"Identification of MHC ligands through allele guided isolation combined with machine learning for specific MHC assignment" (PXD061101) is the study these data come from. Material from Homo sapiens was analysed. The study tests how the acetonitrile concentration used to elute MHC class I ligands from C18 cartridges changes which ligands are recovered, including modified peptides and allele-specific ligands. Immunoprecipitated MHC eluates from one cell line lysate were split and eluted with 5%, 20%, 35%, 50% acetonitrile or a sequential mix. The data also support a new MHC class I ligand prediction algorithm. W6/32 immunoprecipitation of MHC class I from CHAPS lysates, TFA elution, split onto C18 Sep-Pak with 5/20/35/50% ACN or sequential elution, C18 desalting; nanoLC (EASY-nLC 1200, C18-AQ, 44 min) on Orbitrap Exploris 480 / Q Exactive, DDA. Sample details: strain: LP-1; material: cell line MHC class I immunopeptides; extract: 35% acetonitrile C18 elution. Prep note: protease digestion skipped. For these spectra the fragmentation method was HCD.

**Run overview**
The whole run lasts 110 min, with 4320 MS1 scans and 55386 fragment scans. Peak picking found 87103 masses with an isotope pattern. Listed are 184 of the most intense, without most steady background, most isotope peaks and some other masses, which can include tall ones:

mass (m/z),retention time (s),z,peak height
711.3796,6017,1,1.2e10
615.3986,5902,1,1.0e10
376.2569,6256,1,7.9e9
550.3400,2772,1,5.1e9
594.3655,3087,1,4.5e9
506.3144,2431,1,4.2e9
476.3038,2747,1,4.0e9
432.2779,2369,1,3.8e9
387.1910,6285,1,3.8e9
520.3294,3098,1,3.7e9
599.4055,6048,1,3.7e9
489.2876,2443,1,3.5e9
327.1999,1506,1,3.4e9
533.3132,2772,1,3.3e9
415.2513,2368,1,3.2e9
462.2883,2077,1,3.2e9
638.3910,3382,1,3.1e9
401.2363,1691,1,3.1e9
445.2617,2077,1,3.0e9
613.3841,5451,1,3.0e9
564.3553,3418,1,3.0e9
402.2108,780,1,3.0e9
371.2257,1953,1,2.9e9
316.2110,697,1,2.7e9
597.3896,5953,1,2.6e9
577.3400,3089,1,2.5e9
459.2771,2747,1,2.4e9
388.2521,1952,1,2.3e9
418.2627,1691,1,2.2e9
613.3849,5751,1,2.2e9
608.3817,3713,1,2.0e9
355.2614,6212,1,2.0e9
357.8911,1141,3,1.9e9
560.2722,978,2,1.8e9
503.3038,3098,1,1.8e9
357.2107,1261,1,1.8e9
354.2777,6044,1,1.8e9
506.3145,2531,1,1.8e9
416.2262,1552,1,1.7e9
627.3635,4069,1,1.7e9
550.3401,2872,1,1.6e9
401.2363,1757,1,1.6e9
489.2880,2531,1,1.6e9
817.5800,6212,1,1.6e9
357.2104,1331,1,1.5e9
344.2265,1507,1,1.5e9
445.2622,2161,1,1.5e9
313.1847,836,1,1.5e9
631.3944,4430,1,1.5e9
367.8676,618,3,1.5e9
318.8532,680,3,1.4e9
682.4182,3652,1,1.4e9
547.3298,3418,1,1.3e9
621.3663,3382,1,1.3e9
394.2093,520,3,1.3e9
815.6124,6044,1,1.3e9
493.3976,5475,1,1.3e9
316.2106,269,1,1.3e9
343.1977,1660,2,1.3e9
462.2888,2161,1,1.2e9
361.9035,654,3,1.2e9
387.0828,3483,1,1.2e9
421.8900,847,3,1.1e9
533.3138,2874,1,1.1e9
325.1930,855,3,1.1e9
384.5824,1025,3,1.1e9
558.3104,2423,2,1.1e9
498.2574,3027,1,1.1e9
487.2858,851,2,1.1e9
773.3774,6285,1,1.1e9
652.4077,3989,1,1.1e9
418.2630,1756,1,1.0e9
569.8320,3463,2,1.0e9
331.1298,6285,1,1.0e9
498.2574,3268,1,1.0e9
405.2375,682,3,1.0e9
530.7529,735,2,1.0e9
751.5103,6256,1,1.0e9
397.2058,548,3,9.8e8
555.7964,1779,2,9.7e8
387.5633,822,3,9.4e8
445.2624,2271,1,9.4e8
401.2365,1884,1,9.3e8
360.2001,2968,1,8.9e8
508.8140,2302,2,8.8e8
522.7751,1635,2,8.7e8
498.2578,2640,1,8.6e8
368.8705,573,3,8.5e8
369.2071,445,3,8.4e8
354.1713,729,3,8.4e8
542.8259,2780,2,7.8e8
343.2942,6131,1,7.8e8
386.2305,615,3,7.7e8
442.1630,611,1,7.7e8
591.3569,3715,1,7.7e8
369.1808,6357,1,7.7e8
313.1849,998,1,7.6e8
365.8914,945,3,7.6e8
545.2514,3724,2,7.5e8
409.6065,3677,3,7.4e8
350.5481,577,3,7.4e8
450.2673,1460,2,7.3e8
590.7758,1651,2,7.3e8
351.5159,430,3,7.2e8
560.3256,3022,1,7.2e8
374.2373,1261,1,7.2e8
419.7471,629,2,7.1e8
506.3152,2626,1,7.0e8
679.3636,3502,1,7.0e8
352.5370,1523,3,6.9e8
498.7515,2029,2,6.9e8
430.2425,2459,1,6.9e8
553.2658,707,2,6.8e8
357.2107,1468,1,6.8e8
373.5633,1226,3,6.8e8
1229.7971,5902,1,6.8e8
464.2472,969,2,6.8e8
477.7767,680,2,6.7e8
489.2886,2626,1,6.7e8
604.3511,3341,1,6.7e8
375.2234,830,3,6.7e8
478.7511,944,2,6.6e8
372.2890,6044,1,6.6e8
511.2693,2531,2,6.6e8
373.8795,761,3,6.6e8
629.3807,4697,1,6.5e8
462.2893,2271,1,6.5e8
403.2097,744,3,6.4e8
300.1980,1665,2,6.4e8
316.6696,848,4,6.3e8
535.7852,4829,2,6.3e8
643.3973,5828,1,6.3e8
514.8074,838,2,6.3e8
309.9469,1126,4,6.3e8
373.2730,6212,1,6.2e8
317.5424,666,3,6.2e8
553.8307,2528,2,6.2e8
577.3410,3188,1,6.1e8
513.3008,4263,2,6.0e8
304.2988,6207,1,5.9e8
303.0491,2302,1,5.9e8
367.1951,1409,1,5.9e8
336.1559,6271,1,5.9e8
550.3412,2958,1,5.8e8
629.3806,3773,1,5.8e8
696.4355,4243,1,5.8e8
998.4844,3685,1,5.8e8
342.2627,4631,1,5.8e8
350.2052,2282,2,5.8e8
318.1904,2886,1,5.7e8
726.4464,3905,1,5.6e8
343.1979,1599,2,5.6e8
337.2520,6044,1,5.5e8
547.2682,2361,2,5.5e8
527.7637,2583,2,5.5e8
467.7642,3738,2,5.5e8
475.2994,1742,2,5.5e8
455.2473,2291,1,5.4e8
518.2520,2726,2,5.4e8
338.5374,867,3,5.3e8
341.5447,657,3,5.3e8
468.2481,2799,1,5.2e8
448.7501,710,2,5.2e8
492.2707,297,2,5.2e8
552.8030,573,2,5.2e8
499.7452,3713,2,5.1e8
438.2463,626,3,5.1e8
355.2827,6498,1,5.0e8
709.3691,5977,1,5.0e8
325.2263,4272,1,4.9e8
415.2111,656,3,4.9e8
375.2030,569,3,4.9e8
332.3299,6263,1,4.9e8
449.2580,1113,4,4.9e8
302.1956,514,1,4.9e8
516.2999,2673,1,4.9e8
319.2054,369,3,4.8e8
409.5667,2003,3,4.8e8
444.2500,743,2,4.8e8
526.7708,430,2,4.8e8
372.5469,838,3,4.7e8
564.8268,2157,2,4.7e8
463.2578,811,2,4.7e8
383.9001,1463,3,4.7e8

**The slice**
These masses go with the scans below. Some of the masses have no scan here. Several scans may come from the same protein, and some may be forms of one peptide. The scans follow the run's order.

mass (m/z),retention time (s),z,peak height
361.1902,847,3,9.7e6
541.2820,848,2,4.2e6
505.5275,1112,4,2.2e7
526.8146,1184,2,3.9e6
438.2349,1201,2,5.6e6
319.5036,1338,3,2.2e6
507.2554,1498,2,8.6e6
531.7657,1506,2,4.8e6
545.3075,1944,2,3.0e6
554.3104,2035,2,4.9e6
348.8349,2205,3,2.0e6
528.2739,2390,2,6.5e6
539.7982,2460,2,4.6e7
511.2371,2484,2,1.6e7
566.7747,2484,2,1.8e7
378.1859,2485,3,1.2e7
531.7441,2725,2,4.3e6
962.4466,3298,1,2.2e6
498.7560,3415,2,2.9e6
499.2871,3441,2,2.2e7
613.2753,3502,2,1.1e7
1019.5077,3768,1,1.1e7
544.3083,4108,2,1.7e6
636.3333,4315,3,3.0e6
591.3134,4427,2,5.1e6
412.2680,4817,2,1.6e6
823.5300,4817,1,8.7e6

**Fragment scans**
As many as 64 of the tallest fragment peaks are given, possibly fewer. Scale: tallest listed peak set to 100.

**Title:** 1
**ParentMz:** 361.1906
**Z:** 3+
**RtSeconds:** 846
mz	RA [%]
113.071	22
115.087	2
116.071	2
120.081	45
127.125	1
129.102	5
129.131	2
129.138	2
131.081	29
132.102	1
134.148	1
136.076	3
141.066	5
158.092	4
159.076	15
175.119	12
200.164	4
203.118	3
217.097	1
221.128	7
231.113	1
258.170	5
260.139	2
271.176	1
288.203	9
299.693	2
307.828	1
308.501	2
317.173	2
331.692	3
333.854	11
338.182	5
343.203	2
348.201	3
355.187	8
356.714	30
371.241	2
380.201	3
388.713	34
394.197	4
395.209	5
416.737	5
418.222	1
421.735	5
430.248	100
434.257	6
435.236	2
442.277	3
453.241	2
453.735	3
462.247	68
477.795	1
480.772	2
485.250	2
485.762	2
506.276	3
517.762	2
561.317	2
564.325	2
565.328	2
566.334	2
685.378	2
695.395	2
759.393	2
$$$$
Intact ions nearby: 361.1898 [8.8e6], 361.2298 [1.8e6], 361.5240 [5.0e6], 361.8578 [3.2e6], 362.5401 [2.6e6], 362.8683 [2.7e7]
Fragment ions: 175.119 y1; 288.203 y2; 435.236 y3; 506.276 y4; 331.692 y5 2+; 388.713 y6 2+; 462.247 y7 2+; 308.501 y7 3+; 159.076 b2; 158.092 y1-NH3; 271.176 y2-NH3; 371.241 y3-CH4SO; 442.277 y4-CH4SO; 299.693 y5-CH4SO 2+; 759.393 y6-NH3; 356.714 y6-CH4SO 2+; 380.201 y6-NH3 2+; 430.248 y7-CH4SO 2+; 453.735 y7-NH3 2+; 141.066 b2-H2O; 131.081 a2; 355.187 parent-H2O 3+; 418.222 int FNR; 120.081 F immonium
Peptide: GTFNRAM(+15.99)LR
Conf.: 0.99

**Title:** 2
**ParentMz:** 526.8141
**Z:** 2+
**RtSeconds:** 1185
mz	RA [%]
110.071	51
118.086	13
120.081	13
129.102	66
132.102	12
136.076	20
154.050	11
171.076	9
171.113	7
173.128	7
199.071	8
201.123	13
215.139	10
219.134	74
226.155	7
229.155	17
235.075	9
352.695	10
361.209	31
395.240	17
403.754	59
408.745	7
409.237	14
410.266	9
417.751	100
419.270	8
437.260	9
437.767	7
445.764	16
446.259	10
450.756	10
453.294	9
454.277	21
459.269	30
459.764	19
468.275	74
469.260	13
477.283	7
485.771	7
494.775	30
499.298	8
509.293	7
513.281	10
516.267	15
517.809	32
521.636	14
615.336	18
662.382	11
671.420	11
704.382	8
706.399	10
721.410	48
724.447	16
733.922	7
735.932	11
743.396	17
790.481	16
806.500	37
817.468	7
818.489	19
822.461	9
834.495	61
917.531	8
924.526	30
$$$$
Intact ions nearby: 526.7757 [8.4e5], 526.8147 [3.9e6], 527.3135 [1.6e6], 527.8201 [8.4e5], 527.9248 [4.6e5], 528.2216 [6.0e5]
Fragment ions: 118.086 y1; 219.134 y2; 446.259 y4; 924.526 y9; 226.155 b2; 453.294 b4; 721.410 b7; 361.209 b7 2+; 834.495 b8; 417.751 b8 2+; 468.275 b9 2+; 201.123 y2-H2O; 704.382 b7-NH3; 352.695 b7-NH3 2+; 817.468 b8-NH3; 408.745 b8-H2O 2+; 409.237 b8-NH3 2+; 917.531 b9-H2O; 459.269 b9-H2O 2+; 459.764 b9-NH3 2+; 806.500 a8; 517.809 parent-H2O 2+; 215.139 int LT
Peptide: KPRAPGNLTV
Conf.: 0.99

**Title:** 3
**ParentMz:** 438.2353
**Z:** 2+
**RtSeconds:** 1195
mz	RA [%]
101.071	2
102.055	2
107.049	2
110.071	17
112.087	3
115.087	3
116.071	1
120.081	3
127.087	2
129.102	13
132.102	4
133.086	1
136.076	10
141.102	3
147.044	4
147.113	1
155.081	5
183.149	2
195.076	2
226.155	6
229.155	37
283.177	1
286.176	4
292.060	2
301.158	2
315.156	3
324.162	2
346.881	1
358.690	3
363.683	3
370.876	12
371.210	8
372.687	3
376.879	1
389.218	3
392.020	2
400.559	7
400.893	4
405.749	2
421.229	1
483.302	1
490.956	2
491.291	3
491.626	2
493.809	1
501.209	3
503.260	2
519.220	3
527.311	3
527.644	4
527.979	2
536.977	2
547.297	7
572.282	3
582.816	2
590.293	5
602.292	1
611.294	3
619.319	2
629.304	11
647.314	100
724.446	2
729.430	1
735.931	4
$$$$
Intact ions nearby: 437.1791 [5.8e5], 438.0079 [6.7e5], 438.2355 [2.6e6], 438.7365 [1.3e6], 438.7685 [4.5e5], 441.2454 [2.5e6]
Fragment ions: 132.102 y1; 229.155 y2; 286.176 y3; 226.155 b2; 389.218 b3; 503.260 b5; 590.293 b6; 647.314 b7; 324.162 b7 2+; 372.687 b8 2+; 371.210 b3-H2O; 572.282 b6-H2O; 629.304 b7-H2O; 315.156 b7-H2O 2+; 363.683 b8-H2O 2+; 619.319 a7; 127.087 int GP-CO; 155.081 int GP; 519.220 int PYGGSG; 136.076 Y immonium
Peptide: KPYGGSGPL
Conf.: 0.99

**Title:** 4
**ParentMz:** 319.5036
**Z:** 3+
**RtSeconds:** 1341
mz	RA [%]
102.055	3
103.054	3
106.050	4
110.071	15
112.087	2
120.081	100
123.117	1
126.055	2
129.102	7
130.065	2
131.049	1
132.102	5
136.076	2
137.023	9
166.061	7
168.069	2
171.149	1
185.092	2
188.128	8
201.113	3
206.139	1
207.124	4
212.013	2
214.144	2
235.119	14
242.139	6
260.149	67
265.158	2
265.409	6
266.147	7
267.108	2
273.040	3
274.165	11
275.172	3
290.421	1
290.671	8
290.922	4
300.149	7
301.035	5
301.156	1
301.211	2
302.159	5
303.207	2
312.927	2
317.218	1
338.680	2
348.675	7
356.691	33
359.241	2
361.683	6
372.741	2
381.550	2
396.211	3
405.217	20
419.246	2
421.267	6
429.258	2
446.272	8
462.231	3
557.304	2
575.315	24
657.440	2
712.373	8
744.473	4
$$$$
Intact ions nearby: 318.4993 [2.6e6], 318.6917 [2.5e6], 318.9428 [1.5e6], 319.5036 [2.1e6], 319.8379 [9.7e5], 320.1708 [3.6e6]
Fragment ions: 132.102 y1; 359.241 y3; 446.272 y4; 575.315 y5; 712.373 y6; 356.691 y6 2+; 405.217 y7 2+; 557.304 y5-H2O; 396.211 y7-H2O 2+; 207.124 int PH-CO; 235.119 int PH; 267.108 int HE; 102.055 E immonium; 110.071 H immonium; 112.087 R-NH3 immonium; 120.081 F immonium
Peptide: FPHESARL
Conf.: 0.99

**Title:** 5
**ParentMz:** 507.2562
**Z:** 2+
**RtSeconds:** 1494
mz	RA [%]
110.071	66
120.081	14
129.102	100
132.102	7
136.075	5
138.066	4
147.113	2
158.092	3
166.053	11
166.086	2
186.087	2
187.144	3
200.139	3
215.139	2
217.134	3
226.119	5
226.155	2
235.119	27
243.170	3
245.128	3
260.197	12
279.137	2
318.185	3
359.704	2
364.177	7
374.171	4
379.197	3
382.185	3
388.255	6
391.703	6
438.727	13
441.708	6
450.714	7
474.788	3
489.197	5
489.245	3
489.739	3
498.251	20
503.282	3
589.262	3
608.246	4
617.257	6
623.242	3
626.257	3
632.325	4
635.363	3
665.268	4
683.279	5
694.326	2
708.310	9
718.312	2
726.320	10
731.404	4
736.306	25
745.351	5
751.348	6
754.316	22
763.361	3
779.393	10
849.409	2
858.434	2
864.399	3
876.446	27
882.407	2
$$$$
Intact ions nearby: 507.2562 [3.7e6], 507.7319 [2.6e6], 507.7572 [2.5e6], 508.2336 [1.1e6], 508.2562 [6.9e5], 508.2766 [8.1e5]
Fragment ions: 132.102 y1; 260.197 y2; 388.255 y4; 503.282 y5; 632.325 y6; 779.393 y7; 876.446 y8; 438.727 y8 2+; 235.119 b2; 382.185 b3; 626.257 b5; 683.279 b6; 754.316 b7; 882.407 b8; 441.708 b8 2+; 243.170 y2-NH3; 858.434 y8-H2O; 364.177 b3-H2O; 608.246 b5-H2O; 665.268 b6-H2O; 736.306 b7-H2O; 864.399 b8-H2O; 726.320 a7; 498.251 parent-H2O 2+; 200.139 int AK; 217.134 int PF-CO; 245.128 int PF; 374.171 int PFE; 489.197 int PFED; 617.257 int PFEDGA; 110.071 H immonium; 120.081 F immonium
Peptide: HPFEDGAKL
Conf.: 0.99

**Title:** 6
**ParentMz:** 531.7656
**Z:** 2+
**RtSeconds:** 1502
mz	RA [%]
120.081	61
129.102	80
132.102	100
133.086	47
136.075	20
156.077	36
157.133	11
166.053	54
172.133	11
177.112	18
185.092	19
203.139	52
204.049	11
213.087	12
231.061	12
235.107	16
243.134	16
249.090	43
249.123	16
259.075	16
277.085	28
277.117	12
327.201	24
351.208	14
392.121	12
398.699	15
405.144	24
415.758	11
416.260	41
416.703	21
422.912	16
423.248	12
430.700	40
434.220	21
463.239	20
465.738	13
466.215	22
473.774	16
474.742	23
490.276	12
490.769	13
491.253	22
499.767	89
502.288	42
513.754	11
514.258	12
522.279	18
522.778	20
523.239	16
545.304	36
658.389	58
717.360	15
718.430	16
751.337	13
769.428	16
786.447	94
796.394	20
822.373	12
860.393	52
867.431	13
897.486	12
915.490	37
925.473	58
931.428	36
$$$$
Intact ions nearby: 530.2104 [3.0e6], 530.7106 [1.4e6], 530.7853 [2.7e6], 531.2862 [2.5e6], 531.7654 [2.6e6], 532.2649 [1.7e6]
Fragment ions: 132.102 y1; 203.139 y2; 545.304 y5; 658.389 y6; 786.447 y7; 915.490 y8; 277.085 b2; 405.144 b3; 860.393 b7; 430.700 b7 2+; 931.428 b8; 466.215 b8 2+; 897.486 y8-H2O; 213.087 b2-CH4SO; 259.075 b2-H2O; 796.394 b7-CH4SO; 867.431 b8-CH4SO; 249.090 a2; 499.767 parent-CH4SO 2+
Peptide: M(+15.99)EQLRGEAL
Conf.: 0.99

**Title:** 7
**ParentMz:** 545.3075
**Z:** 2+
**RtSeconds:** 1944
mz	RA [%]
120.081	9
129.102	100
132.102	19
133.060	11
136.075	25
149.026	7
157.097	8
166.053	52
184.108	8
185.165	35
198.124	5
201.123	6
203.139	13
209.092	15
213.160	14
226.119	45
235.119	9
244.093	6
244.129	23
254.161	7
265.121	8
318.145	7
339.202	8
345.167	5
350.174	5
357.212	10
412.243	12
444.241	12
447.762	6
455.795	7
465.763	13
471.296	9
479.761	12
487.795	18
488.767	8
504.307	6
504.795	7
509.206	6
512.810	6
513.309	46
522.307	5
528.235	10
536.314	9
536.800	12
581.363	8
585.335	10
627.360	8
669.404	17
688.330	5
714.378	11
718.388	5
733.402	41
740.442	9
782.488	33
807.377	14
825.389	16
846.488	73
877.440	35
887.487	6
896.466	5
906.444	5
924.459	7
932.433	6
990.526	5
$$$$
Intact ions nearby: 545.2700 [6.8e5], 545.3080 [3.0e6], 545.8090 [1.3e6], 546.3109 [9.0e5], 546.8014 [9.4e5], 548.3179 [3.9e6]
Fragment ions: 132.102 y1; 203.139 y2; 350.174 y3; 733.402 y6; 846.488 y7; 487.795 y8 2+; 244.129 b2; 357.212 b3; 627.360 b5; 740.442 b6; 887.487 b7; 444.241 b7 2+; 479.761 b8 2+; 669.404 y6-CH4SO; 782.488 y7-CH4SO; 455.795 y8-CH4SO 2+; 226.119 b2-H2O; 339.202 b3-H2O; 513.309 parent-CH4SO 2+; 536.800 parent-NH3 2+
Peptide: DKLNRIM(+15.99)AL
Conf.: 0.99

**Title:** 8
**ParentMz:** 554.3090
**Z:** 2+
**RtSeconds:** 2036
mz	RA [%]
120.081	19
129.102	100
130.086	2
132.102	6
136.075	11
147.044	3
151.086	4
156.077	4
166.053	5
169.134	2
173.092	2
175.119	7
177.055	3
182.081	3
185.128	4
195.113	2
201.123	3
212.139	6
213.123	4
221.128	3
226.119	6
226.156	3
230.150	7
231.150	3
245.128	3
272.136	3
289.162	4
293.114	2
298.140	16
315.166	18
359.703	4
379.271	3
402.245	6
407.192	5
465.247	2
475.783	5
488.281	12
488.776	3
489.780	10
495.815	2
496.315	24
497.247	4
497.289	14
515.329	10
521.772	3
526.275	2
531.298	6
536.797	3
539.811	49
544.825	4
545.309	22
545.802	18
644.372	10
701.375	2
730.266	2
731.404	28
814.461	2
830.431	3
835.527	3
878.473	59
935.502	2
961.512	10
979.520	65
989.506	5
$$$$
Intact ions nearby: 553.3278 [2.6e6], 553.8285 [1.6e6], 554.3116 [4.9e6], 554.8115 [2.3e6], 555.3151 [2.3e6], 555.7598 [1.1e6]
Fragment ions: 175.119 y1; 289.162 y2; 402.245 y3; 515.329 y4; 644.372 y5; 731.404 y6; 878.473 y7; 979.520 y8; 230.150 b2; 272.136 y2-NH3; 961.512 y8-H2O; 212.139 b2-H2O; 213.123 b2-NH3; 545.309 parent-H2O 2+; 545.802 parent-NH3 2+; 120.081 F immonium
Peptide: KTFSEILNR
Conf.: 0.99

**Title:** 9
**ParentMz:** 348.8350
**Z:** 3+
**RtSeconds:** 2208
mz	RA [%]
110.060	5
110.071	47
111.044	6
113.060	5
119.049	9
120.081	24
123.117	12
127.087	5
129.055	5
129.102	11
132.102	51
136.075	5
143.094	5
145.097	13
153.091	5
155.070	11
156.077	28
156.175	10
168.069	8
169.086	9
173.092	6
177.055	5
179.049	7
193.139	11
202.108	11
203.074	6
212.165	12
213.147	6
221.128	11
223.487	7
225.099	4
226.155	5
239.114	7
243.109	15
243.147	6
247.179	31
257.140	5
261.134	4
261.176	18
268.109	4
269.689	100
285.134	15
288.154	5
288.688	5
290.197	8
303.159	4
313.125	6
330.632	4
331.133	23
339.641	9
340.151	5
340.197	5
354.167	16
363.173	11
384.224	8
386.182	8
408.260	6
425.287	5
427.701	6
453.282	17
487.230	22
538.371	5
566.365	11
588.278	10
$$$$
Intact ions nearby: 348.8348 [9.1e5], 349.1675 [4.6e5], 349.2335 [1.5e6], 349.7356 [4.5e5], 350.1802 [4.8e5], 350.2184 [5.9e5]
Fragment ions: 156.077 y1; 243.109 y2; 487.230 y4; 588.278 y5; 363.173 y6 2+; 173.092 b2; 225.099 y2-H2O; 354.167 y6-H2O 2+; 427.701 y7-H2O 2+; 145.097 a2; 386.182 int TFH; 110.071 H immonium; 120.081 F immonium
Peptide: ATFHTPFSH
Conf.: 0.99

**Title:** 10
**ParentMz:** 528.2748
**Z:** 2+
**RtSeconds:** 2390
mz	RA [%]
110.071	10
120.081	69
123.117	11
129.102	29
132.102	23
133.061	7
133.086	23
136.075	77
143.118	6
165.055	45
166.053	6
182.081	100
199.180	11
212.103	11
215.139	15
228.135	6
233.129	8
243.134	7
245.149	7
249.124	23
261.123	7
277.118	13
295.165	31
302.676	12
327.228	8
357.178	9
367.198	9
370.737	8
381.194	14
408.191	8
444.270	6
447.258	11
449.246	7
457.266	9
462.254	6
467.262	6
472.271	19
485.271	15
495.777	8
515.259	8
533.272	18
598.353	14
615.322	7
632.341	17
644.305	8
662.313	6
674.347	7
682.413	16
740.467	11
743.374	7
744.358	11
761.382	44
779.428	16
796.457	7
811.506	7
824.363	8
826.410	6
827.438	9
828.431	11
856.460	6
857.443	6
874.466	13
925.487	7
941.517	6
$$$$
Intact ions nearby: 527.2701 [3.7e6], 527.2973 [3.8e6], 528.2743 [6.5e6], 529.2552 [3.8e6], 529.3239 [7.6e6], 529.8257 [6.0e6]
Fragment ions: 182.081 y1; 295.165 y2; 779.428 y6; 277.118 b2; 533.272 b4; 632.341 b5; 761.382 b6; 381.194 b6 2+; 874.466 b7; 515.259 b4-H2O; 743.374 b6-H2O; 744.358 b6-NH3; 856.460 b7-H2O; 857.443 b7-NH3; 249.124 a2; 215.139 int EL-CO; 228.135 int QV; 243.134 int EL; 357.178 int QVE; 485.271 int EKQV; 120.081 F immonium; 136.075 Y immonium
Peptide: FEKQVELY
Conf.: 0.98
Further peaks fit a co-eluting peptide: YPNPKPEVL, charge 2, m/z 528.79; its peaks: 132.102 y1; 261.123 b2; 457.266 y4; 682.413 y6; 796.457 y7; 826.410 b7

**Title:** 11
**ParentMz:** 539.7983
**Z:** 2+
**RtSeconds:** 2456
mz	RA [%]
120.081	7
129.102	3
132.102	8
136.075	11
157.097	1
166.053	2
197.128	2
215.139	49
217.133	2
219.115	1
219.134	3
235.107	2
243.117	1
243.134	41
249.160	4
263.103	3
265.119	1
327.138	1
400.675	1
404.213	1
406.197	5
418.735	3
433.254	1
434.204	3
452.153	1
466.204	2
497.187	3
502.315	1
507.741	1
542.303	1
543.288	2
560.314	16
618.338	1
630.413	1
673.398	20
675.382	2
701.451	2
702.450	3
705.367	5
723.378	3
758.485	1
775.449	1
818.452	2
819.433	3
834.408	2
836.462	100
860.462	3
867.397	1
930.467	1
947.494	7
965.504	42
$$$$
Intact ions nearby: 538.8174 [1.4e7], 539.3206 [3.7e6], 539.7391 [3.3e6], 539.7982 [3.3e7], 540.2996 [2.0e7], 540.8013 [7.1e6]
Fragment ions: 132.102 y1; 219.134 y2; 404.213 y4; 560.314 y5; 673.398 y6; 836.462 y7; 418.735 y7 2+; 965.504 y8; 243.134 b2; 406.197 b3; 675.382 b5; 860.462 b7; 947.494 b8; 542.303 y5-H2O; 543.288 y5-NH3; 818.452 y7-H2O; 819.433 y7-NH3; 930.467 b8-NH3; 215.139 a2; 433.254 int YIR; 136.075 Y immonium
Peptide: IEYIRQGSL
Conf.: 0.99

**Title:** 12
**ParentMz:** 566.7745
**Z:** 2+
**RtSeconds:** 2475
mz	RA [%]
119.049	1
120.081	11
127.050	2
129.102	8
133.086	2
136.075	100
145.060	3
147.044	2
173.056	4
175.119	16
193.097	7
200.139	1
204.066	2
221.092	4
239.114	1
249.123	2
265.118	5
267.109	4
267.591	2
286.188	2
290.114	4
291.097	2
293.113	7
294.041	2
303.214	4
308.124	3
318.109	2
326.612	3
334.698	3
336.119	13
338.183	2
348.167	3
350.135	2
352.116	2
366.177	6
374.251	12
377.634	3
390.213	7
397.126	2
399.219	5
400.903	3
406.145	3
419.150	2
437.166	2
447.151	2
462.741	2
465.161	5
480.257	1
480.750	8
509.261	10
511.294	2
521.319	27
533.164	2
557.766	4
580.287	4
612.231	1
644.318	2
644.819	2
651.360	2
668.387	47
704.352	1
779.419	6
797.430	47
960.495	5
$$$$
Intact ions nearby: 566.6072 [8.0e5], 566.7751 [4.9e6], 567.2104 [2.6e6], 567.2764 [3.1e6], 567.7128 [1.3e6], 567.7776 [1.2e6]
Fragment ions: 175.119 y1; 303.214 y2; 374.251 y3; 521.319 y4; 668.387 y5; 334.698 y5 2+; 797.430 y6; 399.219 y6 2+; 960.495 y7; 480.750 y7 2+; 509.261 y8 2+; 173.056 b2; 336.119 b3; 465.161 b4; 612.231 b5; 286.188 y2-NH3; 651.360 y5-NH3; 779.419 y6-H2O; 390.213 y6-H2O 2+; 318.109 b3-H2O; 447.151 b4-H2O; 145.060 a2; 308.124 a3; 437.166 a4; 557.766 parent-H2O 2+; 193.097 int GY-CO; 200.139 int AK; 221.092 int GY; 265.118 int YE-CO; 293.113 int YE; 350.135 int GYE; 120.081 F immonium; 136.075 Y immonium
Peptide: DGYEFFAKR
Conf.: 0.99

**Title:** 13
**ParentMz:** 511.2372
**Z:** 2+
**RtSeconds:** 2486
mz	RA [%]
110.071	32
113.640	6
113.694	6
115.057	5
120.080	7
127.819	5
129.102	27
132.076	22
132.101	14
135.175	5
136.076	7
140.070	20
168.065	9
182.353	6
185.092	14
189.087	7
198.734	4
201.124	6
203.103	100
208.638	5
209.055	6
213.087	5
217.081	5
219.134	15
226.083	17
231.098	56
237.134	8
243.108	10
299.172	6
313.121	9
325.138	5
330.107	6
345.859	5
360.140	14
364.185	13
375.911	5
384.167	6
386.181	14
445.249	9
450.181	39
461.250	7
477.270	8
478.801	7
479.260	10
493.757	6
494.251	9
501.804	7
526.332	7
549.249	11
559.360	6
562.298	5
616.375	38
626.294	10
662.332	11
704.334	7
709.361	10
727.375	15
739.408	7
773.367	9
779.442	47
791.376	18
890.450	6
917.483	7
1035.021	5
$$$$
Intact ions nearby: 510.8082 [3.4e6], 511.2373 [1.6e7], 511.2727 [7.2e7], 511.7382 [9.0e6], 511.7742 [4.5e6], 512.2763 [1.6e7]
Fragment ions: 313.121 y2; 450.181 y3; 549.249 y4; 662.332 y5; 791.376 y6; 231.098 b2; 360.140 b3; 386.181 y3-CH4SO; 727.375 y6-CH4SO; 773.367 y6-H2O; 213.087 b2-H2O; 203.103 a2; 384.167 int VHM(+15.99); 479.260 int ELVH; 110.071 H immonium; 120.080 F immonium
Peptide: TEELVHM(+15.99)F
Conf.: 0.99

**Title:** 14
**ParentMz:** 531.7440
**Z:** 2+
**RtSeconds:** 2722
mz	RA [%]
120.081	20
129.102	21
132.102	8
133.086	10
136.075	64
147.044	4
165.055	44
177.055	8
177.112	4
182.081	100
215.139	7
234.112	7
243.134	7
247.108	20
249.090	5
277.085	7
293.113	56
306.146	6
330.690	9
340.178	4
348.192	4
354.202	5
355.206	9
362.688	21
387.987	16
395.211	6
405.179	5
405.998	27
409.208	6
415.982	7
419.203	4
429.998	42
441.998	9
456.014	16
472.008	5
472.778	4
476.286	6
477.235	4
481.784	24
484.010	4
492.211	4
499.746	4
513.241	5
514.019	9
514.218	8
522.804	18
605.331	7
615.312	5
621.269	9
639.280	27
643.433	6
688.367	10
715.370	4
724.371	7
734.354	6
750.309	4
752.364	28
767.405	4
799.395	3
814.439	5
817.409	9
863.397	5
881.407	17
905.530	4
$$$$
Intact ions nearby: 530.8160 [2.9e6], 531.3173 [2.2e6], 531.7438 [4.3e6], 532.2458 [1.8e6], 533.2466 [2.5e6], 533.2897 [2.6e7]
Fragment ions: 182.081 y1; 277.085 b2; 405.179 b3; 492.211 b4; 639.280 b5; 752.364 b6; 881.407 b7; 293.113 y2-H2O; 621.269 b5-H2O; 688.367 b6-CH4SO; 734.354 b6-H2O; 817.409 b7-CH4SO; 863.397 b7-H2O; 249.090 a2; 724.371 a6; 499.746 parent-CH4SO 2+; 215.139 int LE-CO; 243.134 int LE; 348.192 int SFL; 476.286 int KSFL; 477.235 int SFLE; 120.081 F immonium; 136.075 Y immonium
Peptide: M(+15.99)EKSFLEY
Conf.: 0.99

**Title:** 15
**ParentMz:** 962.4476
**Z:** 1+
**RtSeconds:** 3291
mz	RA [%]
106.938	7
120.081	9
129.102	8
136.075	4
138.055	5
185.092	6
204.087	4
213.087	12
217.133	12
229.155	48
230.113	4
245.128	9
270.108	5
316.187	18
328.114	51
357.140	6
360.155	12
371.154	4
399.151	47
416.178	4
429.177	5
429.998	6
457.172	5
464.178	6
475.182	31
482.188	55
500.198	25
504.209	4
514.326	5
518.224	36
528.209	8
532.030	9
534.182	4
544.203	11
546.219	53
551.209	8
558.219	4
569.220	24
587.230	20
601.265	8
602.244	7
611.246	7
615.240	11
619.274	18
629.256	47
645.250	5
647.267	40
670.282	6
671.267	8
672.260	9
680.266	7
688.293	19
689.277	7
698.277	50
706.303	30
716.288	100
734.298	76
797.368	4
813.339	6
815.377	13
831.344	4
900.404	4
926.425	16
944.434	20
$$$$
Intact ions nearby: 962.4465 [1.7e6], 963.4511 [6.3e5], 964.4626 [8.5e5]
Fragment ions: 229.155 y2; 316.187 y3; 815.377 y8; 245.128 b2; 360.155 b3; 475.182 b4; 546.219 b5; 647.267 b6; 734.298 b7; 831.344 b8; 797.368 y8-H2O; 457.172 b4-H2O; 528.209 b5-H2O; 629.256 b6-H2O; 716.288 b7-H2O; 813.339 b8-H2O; 217.133 a2; 518.224 a5; 619.274 a6; 706.303 a7; 944.434 parent-H2O; 185.092 int SP; 213.087 int PD; 328.114 int PDD; 399.151 int PDDA; 500.198 int PDDAT; 587.230 int PDDATS; 120.081 F immonium
Peptide: FPDDATSPL
Conf.: 0.99

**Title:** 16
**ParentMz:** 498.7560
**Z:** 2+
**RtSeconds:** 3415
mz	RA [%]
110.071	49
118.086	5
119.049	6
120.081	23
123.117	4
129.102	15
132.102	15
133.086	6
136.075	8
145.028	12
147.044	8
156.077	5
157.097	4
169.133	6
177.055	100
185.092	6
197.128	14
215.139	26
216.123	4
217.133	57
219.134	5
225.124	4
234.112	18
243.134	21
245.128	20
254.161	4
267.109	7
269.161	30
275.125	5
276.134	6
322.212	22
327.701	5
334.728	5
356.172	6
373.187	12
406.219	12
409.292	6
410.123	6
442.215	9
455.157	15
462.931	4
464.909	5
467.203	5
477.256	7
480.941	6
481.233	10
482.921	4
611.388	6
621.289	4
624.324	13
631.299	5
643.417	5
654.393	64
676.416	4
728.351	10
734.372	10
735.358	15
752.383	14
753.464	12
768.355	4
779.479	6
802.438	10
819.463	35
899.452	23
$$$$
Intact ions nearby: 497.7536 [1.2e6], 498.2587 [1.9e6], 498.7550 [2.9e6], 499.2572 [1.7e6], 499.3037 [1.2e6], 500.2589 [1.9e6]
Fragment ions: 132.102 y1; 269.161 y2; 406.219 y3; 477.256 y4; 624.324 y5; 752.383 y6; 899.452 y7; 245.128 b2; 373.187 b3; 728.351 b6; 735.358 y6-NH3; 217.133 a2; 356.172 int FAH; 110.071 H immonium; 120.081 F immonium
Peptide: PFQFAHHL
Conf.: 0.99

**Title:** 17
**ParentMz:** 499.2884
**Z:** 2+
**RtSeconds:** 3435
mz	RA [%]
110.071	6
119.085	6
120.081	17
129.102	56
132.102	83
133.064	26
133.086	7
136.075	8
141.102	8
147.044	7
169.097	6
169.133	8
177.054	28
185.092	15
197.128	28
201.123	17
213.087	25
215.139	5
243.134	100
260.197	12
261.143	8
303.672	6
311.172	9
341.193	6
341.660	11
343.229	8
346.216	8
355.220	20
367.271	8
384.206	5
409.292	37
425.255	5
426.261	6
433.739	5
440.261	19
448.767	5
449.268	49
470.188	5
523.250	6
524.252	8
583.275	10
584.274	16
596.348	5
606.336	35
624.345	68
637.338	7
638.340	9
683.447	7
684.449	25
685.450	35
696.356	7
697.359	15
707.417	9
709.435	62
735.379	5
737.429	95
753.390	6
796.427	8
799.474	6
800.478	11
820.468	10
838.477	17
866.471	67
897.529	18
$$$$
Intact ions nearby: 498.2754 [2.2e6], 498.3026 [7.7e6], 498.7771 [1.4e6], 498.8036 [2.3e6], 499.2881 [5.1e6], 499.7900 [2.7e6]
Fragment ions: 132.102 y1; 261.143 y2; 185.092 b2; 341.193 b3; 440.261 b4; 624.345 b6; 737.429 b7; 866.471 b8; 433.739 b8 2+; 243.134 y2-H2O; 606.336 b6-H2O; 303.672 b6-H2O 2+; 596.348 a6; 709.435 a7; 838.477 a8; 169.133 int VP-CO; 197.128 int VP; 201.123 int SI
Peptide: SPRVPSIEL
Conf.: 0.99

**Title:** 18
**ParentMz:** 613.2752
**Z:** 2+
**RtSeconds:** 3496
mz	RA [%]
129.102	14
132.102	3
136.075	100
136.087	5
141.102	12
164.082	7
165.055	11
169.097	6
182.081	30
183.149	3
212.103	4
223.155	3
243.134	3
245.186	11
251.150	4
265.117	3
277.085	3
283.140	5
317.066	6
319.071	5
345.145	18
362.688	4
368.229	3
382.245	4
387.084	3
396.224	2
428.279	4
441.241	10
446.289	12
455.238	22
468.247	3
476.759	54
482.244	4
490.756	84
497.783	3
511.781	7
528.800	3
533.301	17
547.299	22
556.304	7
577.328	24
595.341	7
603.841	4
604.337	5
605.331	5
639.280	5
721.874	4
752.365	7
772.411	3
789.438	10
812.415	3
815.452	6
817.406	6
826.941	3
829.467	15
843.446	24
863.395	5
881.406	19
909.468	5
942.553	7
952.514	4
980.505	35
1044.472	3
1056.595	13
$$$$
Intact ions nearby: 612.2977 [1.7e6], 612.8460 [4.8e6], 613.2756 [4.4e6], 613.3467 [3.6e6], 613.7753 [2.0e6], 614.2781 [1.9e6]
Compared with scan 14, the neutral mass is about 163.06 Da heavier. Recurring here: scan 14's b2, b5, b6, b7 and y1.
Fragment ions: 182.081 y1; 345.145 y2; 277.085 b2; 639.280 b5; 752.365 b6; 881.406 b7; 1044.472 b8; 817.406 b7-CH4SO; 863.395 b7-H2O; 136.075 Y immonium
Peptide: M(+15.99)EKSFLEYY
Conf.: 0.99

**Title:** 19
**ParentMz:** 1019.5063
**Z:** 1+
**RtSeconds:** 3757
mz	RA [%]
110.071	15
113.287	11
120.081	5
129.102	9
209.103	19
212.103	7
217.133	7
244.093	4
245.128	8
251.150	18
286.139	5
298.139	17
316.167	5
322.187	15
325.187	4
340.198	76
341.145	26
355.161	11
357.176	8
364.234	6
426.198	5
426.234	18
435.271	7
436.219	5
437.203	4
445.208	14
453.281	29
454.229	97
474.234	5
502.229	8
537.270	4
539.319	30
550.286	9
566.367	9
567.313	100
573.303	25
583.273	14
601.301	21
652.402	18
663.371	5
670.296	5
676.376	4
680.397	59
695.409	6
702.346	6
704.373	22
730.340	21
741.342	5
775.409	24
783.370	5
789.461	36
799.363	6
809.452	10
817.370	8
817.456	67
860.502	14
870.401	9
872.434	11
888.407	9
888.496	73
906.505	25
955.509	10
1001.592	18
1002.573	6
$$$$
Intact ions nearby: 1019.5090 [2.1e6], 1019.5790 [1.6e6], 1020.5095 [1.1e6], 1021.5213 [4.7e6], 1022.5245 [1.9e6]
Fragment ions: 872.434 y9; 245.128 b2; 316.167 b3; 445.208 b4; 502.229 b5; 601.301 b6; 730.340 b7; 817.370 b8; 888.407 b9; 799.363 b8-H2O; 870.401 b9-H2O; 217.133 a2; 474.234 a5; 573.303 a6; 702.346 a7; 120.081 F immonium
Peptide: FPAEGVESAL
Conf.: 0.90

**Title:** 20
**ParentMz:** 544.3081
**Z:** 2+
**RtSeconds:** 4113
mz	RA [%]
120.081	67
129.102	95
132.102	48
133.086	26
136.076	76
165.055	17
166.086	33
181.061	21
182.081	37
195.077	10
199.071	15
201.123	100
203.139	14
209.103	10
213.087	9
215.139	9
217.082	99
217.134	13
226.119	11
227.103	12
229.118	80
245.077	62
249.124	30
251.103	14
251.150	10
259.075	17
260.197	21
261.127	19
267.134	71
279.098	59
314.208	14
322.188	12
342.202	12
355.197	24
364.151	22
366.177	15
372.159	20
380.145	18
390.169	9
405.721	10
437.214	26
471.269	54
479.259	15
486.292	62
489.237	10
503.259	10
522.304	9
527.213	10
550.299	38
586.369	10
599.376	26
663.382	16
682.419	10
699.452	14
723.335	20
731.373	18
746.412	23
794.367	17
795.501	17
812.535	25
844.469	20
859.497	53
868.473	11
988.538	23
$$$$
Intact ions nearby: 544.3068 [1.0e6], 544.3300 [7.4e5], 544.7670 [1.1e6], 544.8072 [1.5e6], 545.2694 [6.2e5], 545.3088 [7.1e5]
Fragment ions: 132.102 y1; 260.197 y2; 486.292 y4; 599.376 y5; 746.412 y6; 859.497 y7; 988.538 y8; 229.118 b2; 342.202 b3; 489.237 b4; 795.501 y7-CH4SO; 201.123 a2; 314.208 a3; 355.197 int PEK; 372.159 int ELM(+15.99)-H2O; 390.169 int ELM(+15.99)
Peptide: VELM(+15.99)LPEKL
Conf.: 0.99
Further peaks fit a co-eluting peptide: DEIDLHALY, charge 2, m/z 544.77; its peaks: 182.081 y1; 245.077 b2; 503.259 y4; 723.335 b6; 731.373 y6; 794.367 b7

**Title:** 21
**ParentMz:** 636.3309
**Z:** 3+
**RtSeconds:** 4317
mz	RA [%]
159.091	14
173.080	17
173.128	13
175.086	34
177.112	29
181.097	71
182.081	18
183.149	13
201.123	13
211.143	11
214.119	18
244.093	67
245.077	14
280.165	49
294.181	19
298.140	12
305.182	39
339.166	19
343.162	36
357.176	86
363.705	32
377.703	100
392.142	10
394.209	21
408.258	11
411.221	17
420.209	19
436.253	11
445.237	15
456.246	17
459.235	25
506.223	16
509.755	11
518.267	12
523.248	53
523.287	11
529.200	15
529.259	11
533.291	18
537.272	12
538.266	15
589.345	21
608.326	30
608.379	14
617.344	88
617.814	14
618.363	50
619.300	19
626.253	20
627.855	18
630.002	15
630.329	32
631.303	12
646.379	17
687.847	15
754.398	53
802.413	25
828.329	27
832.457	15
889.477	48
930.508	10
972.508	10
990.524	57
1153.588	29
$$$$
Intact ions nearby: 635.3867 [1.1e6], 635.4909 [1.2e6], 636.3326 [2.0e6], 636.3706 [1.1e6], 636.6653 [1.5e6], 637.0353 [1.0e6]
Fragment ions: 305.182 y3; 420.209 y4; 533.291 y5; 646.379 y6; 832.457 y7; 889.477 y8; 445.237 y8 2+; 990.524 y9; 1153.588 y10; 518.267 b4; 617.344 b5; 754.398 b6; 377.703 b6 2+; 459.235 b7 2+; 509.755 b8 2+; 538.266 b9 2+; 631.303 b10 2+; 687.847 b11 2+; 972.508 y9-H2O; 529.259 b9-H2O 2+; 589.345 a5; 630.329 parent-H2O 3+; 159.091 W immonium
Peptide: DRVFVHYTGWLLDGTK
Conf.: 0.99

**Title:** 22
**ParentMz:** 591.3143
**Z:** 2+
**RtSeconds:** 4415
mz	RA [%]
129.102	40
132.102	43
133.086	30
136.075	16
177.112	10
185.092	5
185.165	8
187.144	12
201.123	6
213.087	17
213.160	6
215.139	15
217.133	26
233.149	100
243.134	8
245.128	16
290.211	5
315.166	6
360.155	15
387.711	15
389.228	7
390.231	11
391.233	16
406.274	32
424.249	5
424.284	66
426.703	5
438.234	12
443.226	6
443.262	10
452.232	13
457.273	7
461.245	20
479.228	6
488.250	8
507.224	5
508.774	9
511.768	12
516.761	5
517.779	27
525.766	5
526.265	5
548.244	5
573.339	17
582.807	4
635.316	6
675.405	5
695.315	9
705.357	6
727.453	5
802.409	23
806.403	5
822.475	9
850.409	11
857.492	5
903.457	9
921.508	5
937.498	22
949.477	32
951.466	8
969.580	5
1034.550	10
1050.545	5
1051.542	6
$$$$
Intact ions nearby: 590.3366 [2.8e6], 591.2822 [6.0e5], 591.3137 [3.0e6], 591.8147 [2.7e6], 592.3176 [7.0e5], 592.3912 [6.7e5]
Fragment ions: 132.102 y1; 233.149 y2; 675.405 y7; 822.475 y8; 937.498 y9; 1034.550 y10; 517.779 y10 2+; 245.128 b2; 360.155 b3; 507.224 b4; 635.316 b5; 850.409 b8; 949.477 b9; 525.766 b10 2+; 215.139 y2-H2O; 508.774 y10-H2O 2+; 516.761 b10-H2O 2+; 217.133 a2; 479.228 a4; 185.092 int PD-CO; 201.123 int VT; 213.087 int PD; 315.166 int SAGV; 488.250 int PDFK; 526.265 b10 2+ 13C
Peptide: FPDFKSAGVTL
Conf.: 0.99

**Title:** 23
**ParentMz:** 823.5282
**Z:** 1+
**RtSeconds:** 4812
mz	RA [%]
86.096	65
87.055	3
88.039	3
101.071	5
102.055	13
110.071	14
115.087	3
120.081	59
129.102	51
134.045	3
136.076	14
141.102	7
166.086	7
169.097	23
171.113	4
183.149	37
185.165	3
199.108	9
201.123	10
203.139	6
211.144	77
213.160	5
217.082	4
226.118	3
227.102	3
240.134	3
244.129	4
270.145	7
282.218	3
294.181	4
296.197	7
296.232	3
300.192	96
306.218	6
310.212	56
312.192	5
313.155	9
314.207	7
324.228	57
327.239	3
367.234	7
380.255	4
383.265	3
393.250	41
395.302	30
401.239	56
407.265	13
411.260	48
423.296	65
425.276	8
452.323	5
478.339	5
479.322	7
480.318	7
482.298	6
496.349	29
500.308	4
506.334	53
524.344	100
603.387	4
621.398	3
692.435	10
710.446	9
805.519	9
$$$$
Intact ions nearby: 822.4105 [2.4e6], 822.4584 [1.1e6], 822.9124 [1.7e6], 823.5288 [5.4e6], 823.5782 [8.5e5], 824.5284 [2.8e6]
Fragment ions: 203.139 y2; 300.192 y3; 401.239 y4; 500.308 y5; 710.446 y7; 211.144 b2; 324.228 b3; 423.296 b4; 524.344 b5; 621.398 b6; 692.435 b7; 482.298 y5-H2O; 506.334 b5-H2O; 603.387 b6-H2O; 183.149 a2; 296.232 a3; 395.302 a4; 496.349 a5; 805.519 parent-H2O; 141.102 int PA-CO; 169.097 int PA; 171.113 int TP-CO; 185.165 int IV-CO; 199.108 int TP; 201.123 int VT; 213.160 int IV; 270.145 int TPA; 296.197 int IVT-H2O; 310.212 int PIV; 314.207 int IVT; 411.260 int PIVT; 86.096 L/I immonium
Peptide: LPIVTPAL
Conf.: 0.99

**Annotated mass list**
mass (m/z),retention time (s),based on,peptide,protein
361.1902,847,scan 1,GTFNRAM(+15.99)LR,DYNC1H1
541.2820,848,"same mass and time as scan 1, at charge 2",GTFNRAM(+15.99)LR,DYNC1H1
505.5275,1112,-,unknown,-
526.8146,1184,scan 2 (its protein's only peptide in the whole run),KPRAPGNLTV,IL4R (rests on one peptide)
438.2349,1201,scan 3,KPYGGSGPL,ZNF217
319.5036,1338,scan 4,FPHESARL,SKIC3
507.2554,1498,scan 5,HPFEDGAKL,GAK
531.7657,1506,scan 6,M(+15.99)EQLRGEAL,QARS1
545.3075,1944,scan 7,DKLNRIM(+15.99)AL,DYNC1H1
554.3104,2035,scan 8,KTFSEILNR,DYNC1H1
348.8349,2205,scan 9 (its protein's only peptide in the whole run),ATFHTPFSH,ECI2 (rests on one peptide)
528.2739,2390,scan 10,FEKQVELY,DYNC1H1
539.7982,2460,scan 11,IEYIRQGSL,ANKRD27
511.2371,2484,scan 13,TEELVHM(+15.99)F,DMAP1
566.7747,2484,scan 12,DGYEFFAKR,PPP1CB (or a close relative)
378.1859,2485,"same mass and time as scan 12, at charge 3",DGYEFFAKR,PPP1CB (or a close relative)
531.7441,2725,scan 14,M(+15.99)EKSFLEY,UBE2Z
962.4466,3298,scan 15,FPDDATSPL,KPNA2
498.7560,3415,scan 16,PFQFAHHL,YTHDC2
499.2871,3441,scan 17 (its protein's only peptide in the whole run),SPRVPSIEL,COL7A1 (rests on one peptide)
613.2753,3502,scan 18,M(+15.99)EKSFLEYY,UBE2Z
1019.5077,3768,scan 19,FPAEGVESAL,GAK
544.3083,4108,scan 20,VELM(+15.99)LPEKL,MPC2
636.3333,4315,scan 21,DRVFVHYTGWLLDGTK,FKBP4
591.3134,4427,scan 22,FPDFKSAGVTL,DMAP1
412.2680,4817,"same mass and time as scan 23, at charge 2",LPIVTPAL,KPNA2
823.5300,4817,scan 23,LPIVTPAL,KPNA2

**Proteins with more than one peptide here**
- Scans 1, 7, 8 and 10: 4 peptides of Cytoplasmic dynein 1 heavy chain 1 (DYNC1H1, Q14204). These scans cover residues 872-880, 1183-1190, 1525-1533 and 2749-2757 of its 4646 residues.
- Scans 5 and 19: 2 peptides of Cyclin-G-associated kinase (GAK, O14976). These scans cover residues 261-269 and 422-431 of its 1311 residues.
- Scans 13 and 22: 2 peptides of DNA methyltransferase 1-associated protein 1 (DMAP1, Q9NPF5). These scans cover residues 312-322 and 357-364 of its 467 residues.
- Scans 14 and 18: 2 peptides of Ubiquitin-conjugating enzyme E2 Z (UBE2Z, Q9H832). These scans cover residues 271-279 of its 354 residues.
- Scans 15 and 23: 2 peptides of Importin subunit alpha-1 (KPNA2, P52292). These scans cover residues 56-64 and 307-314 of its 529 residues.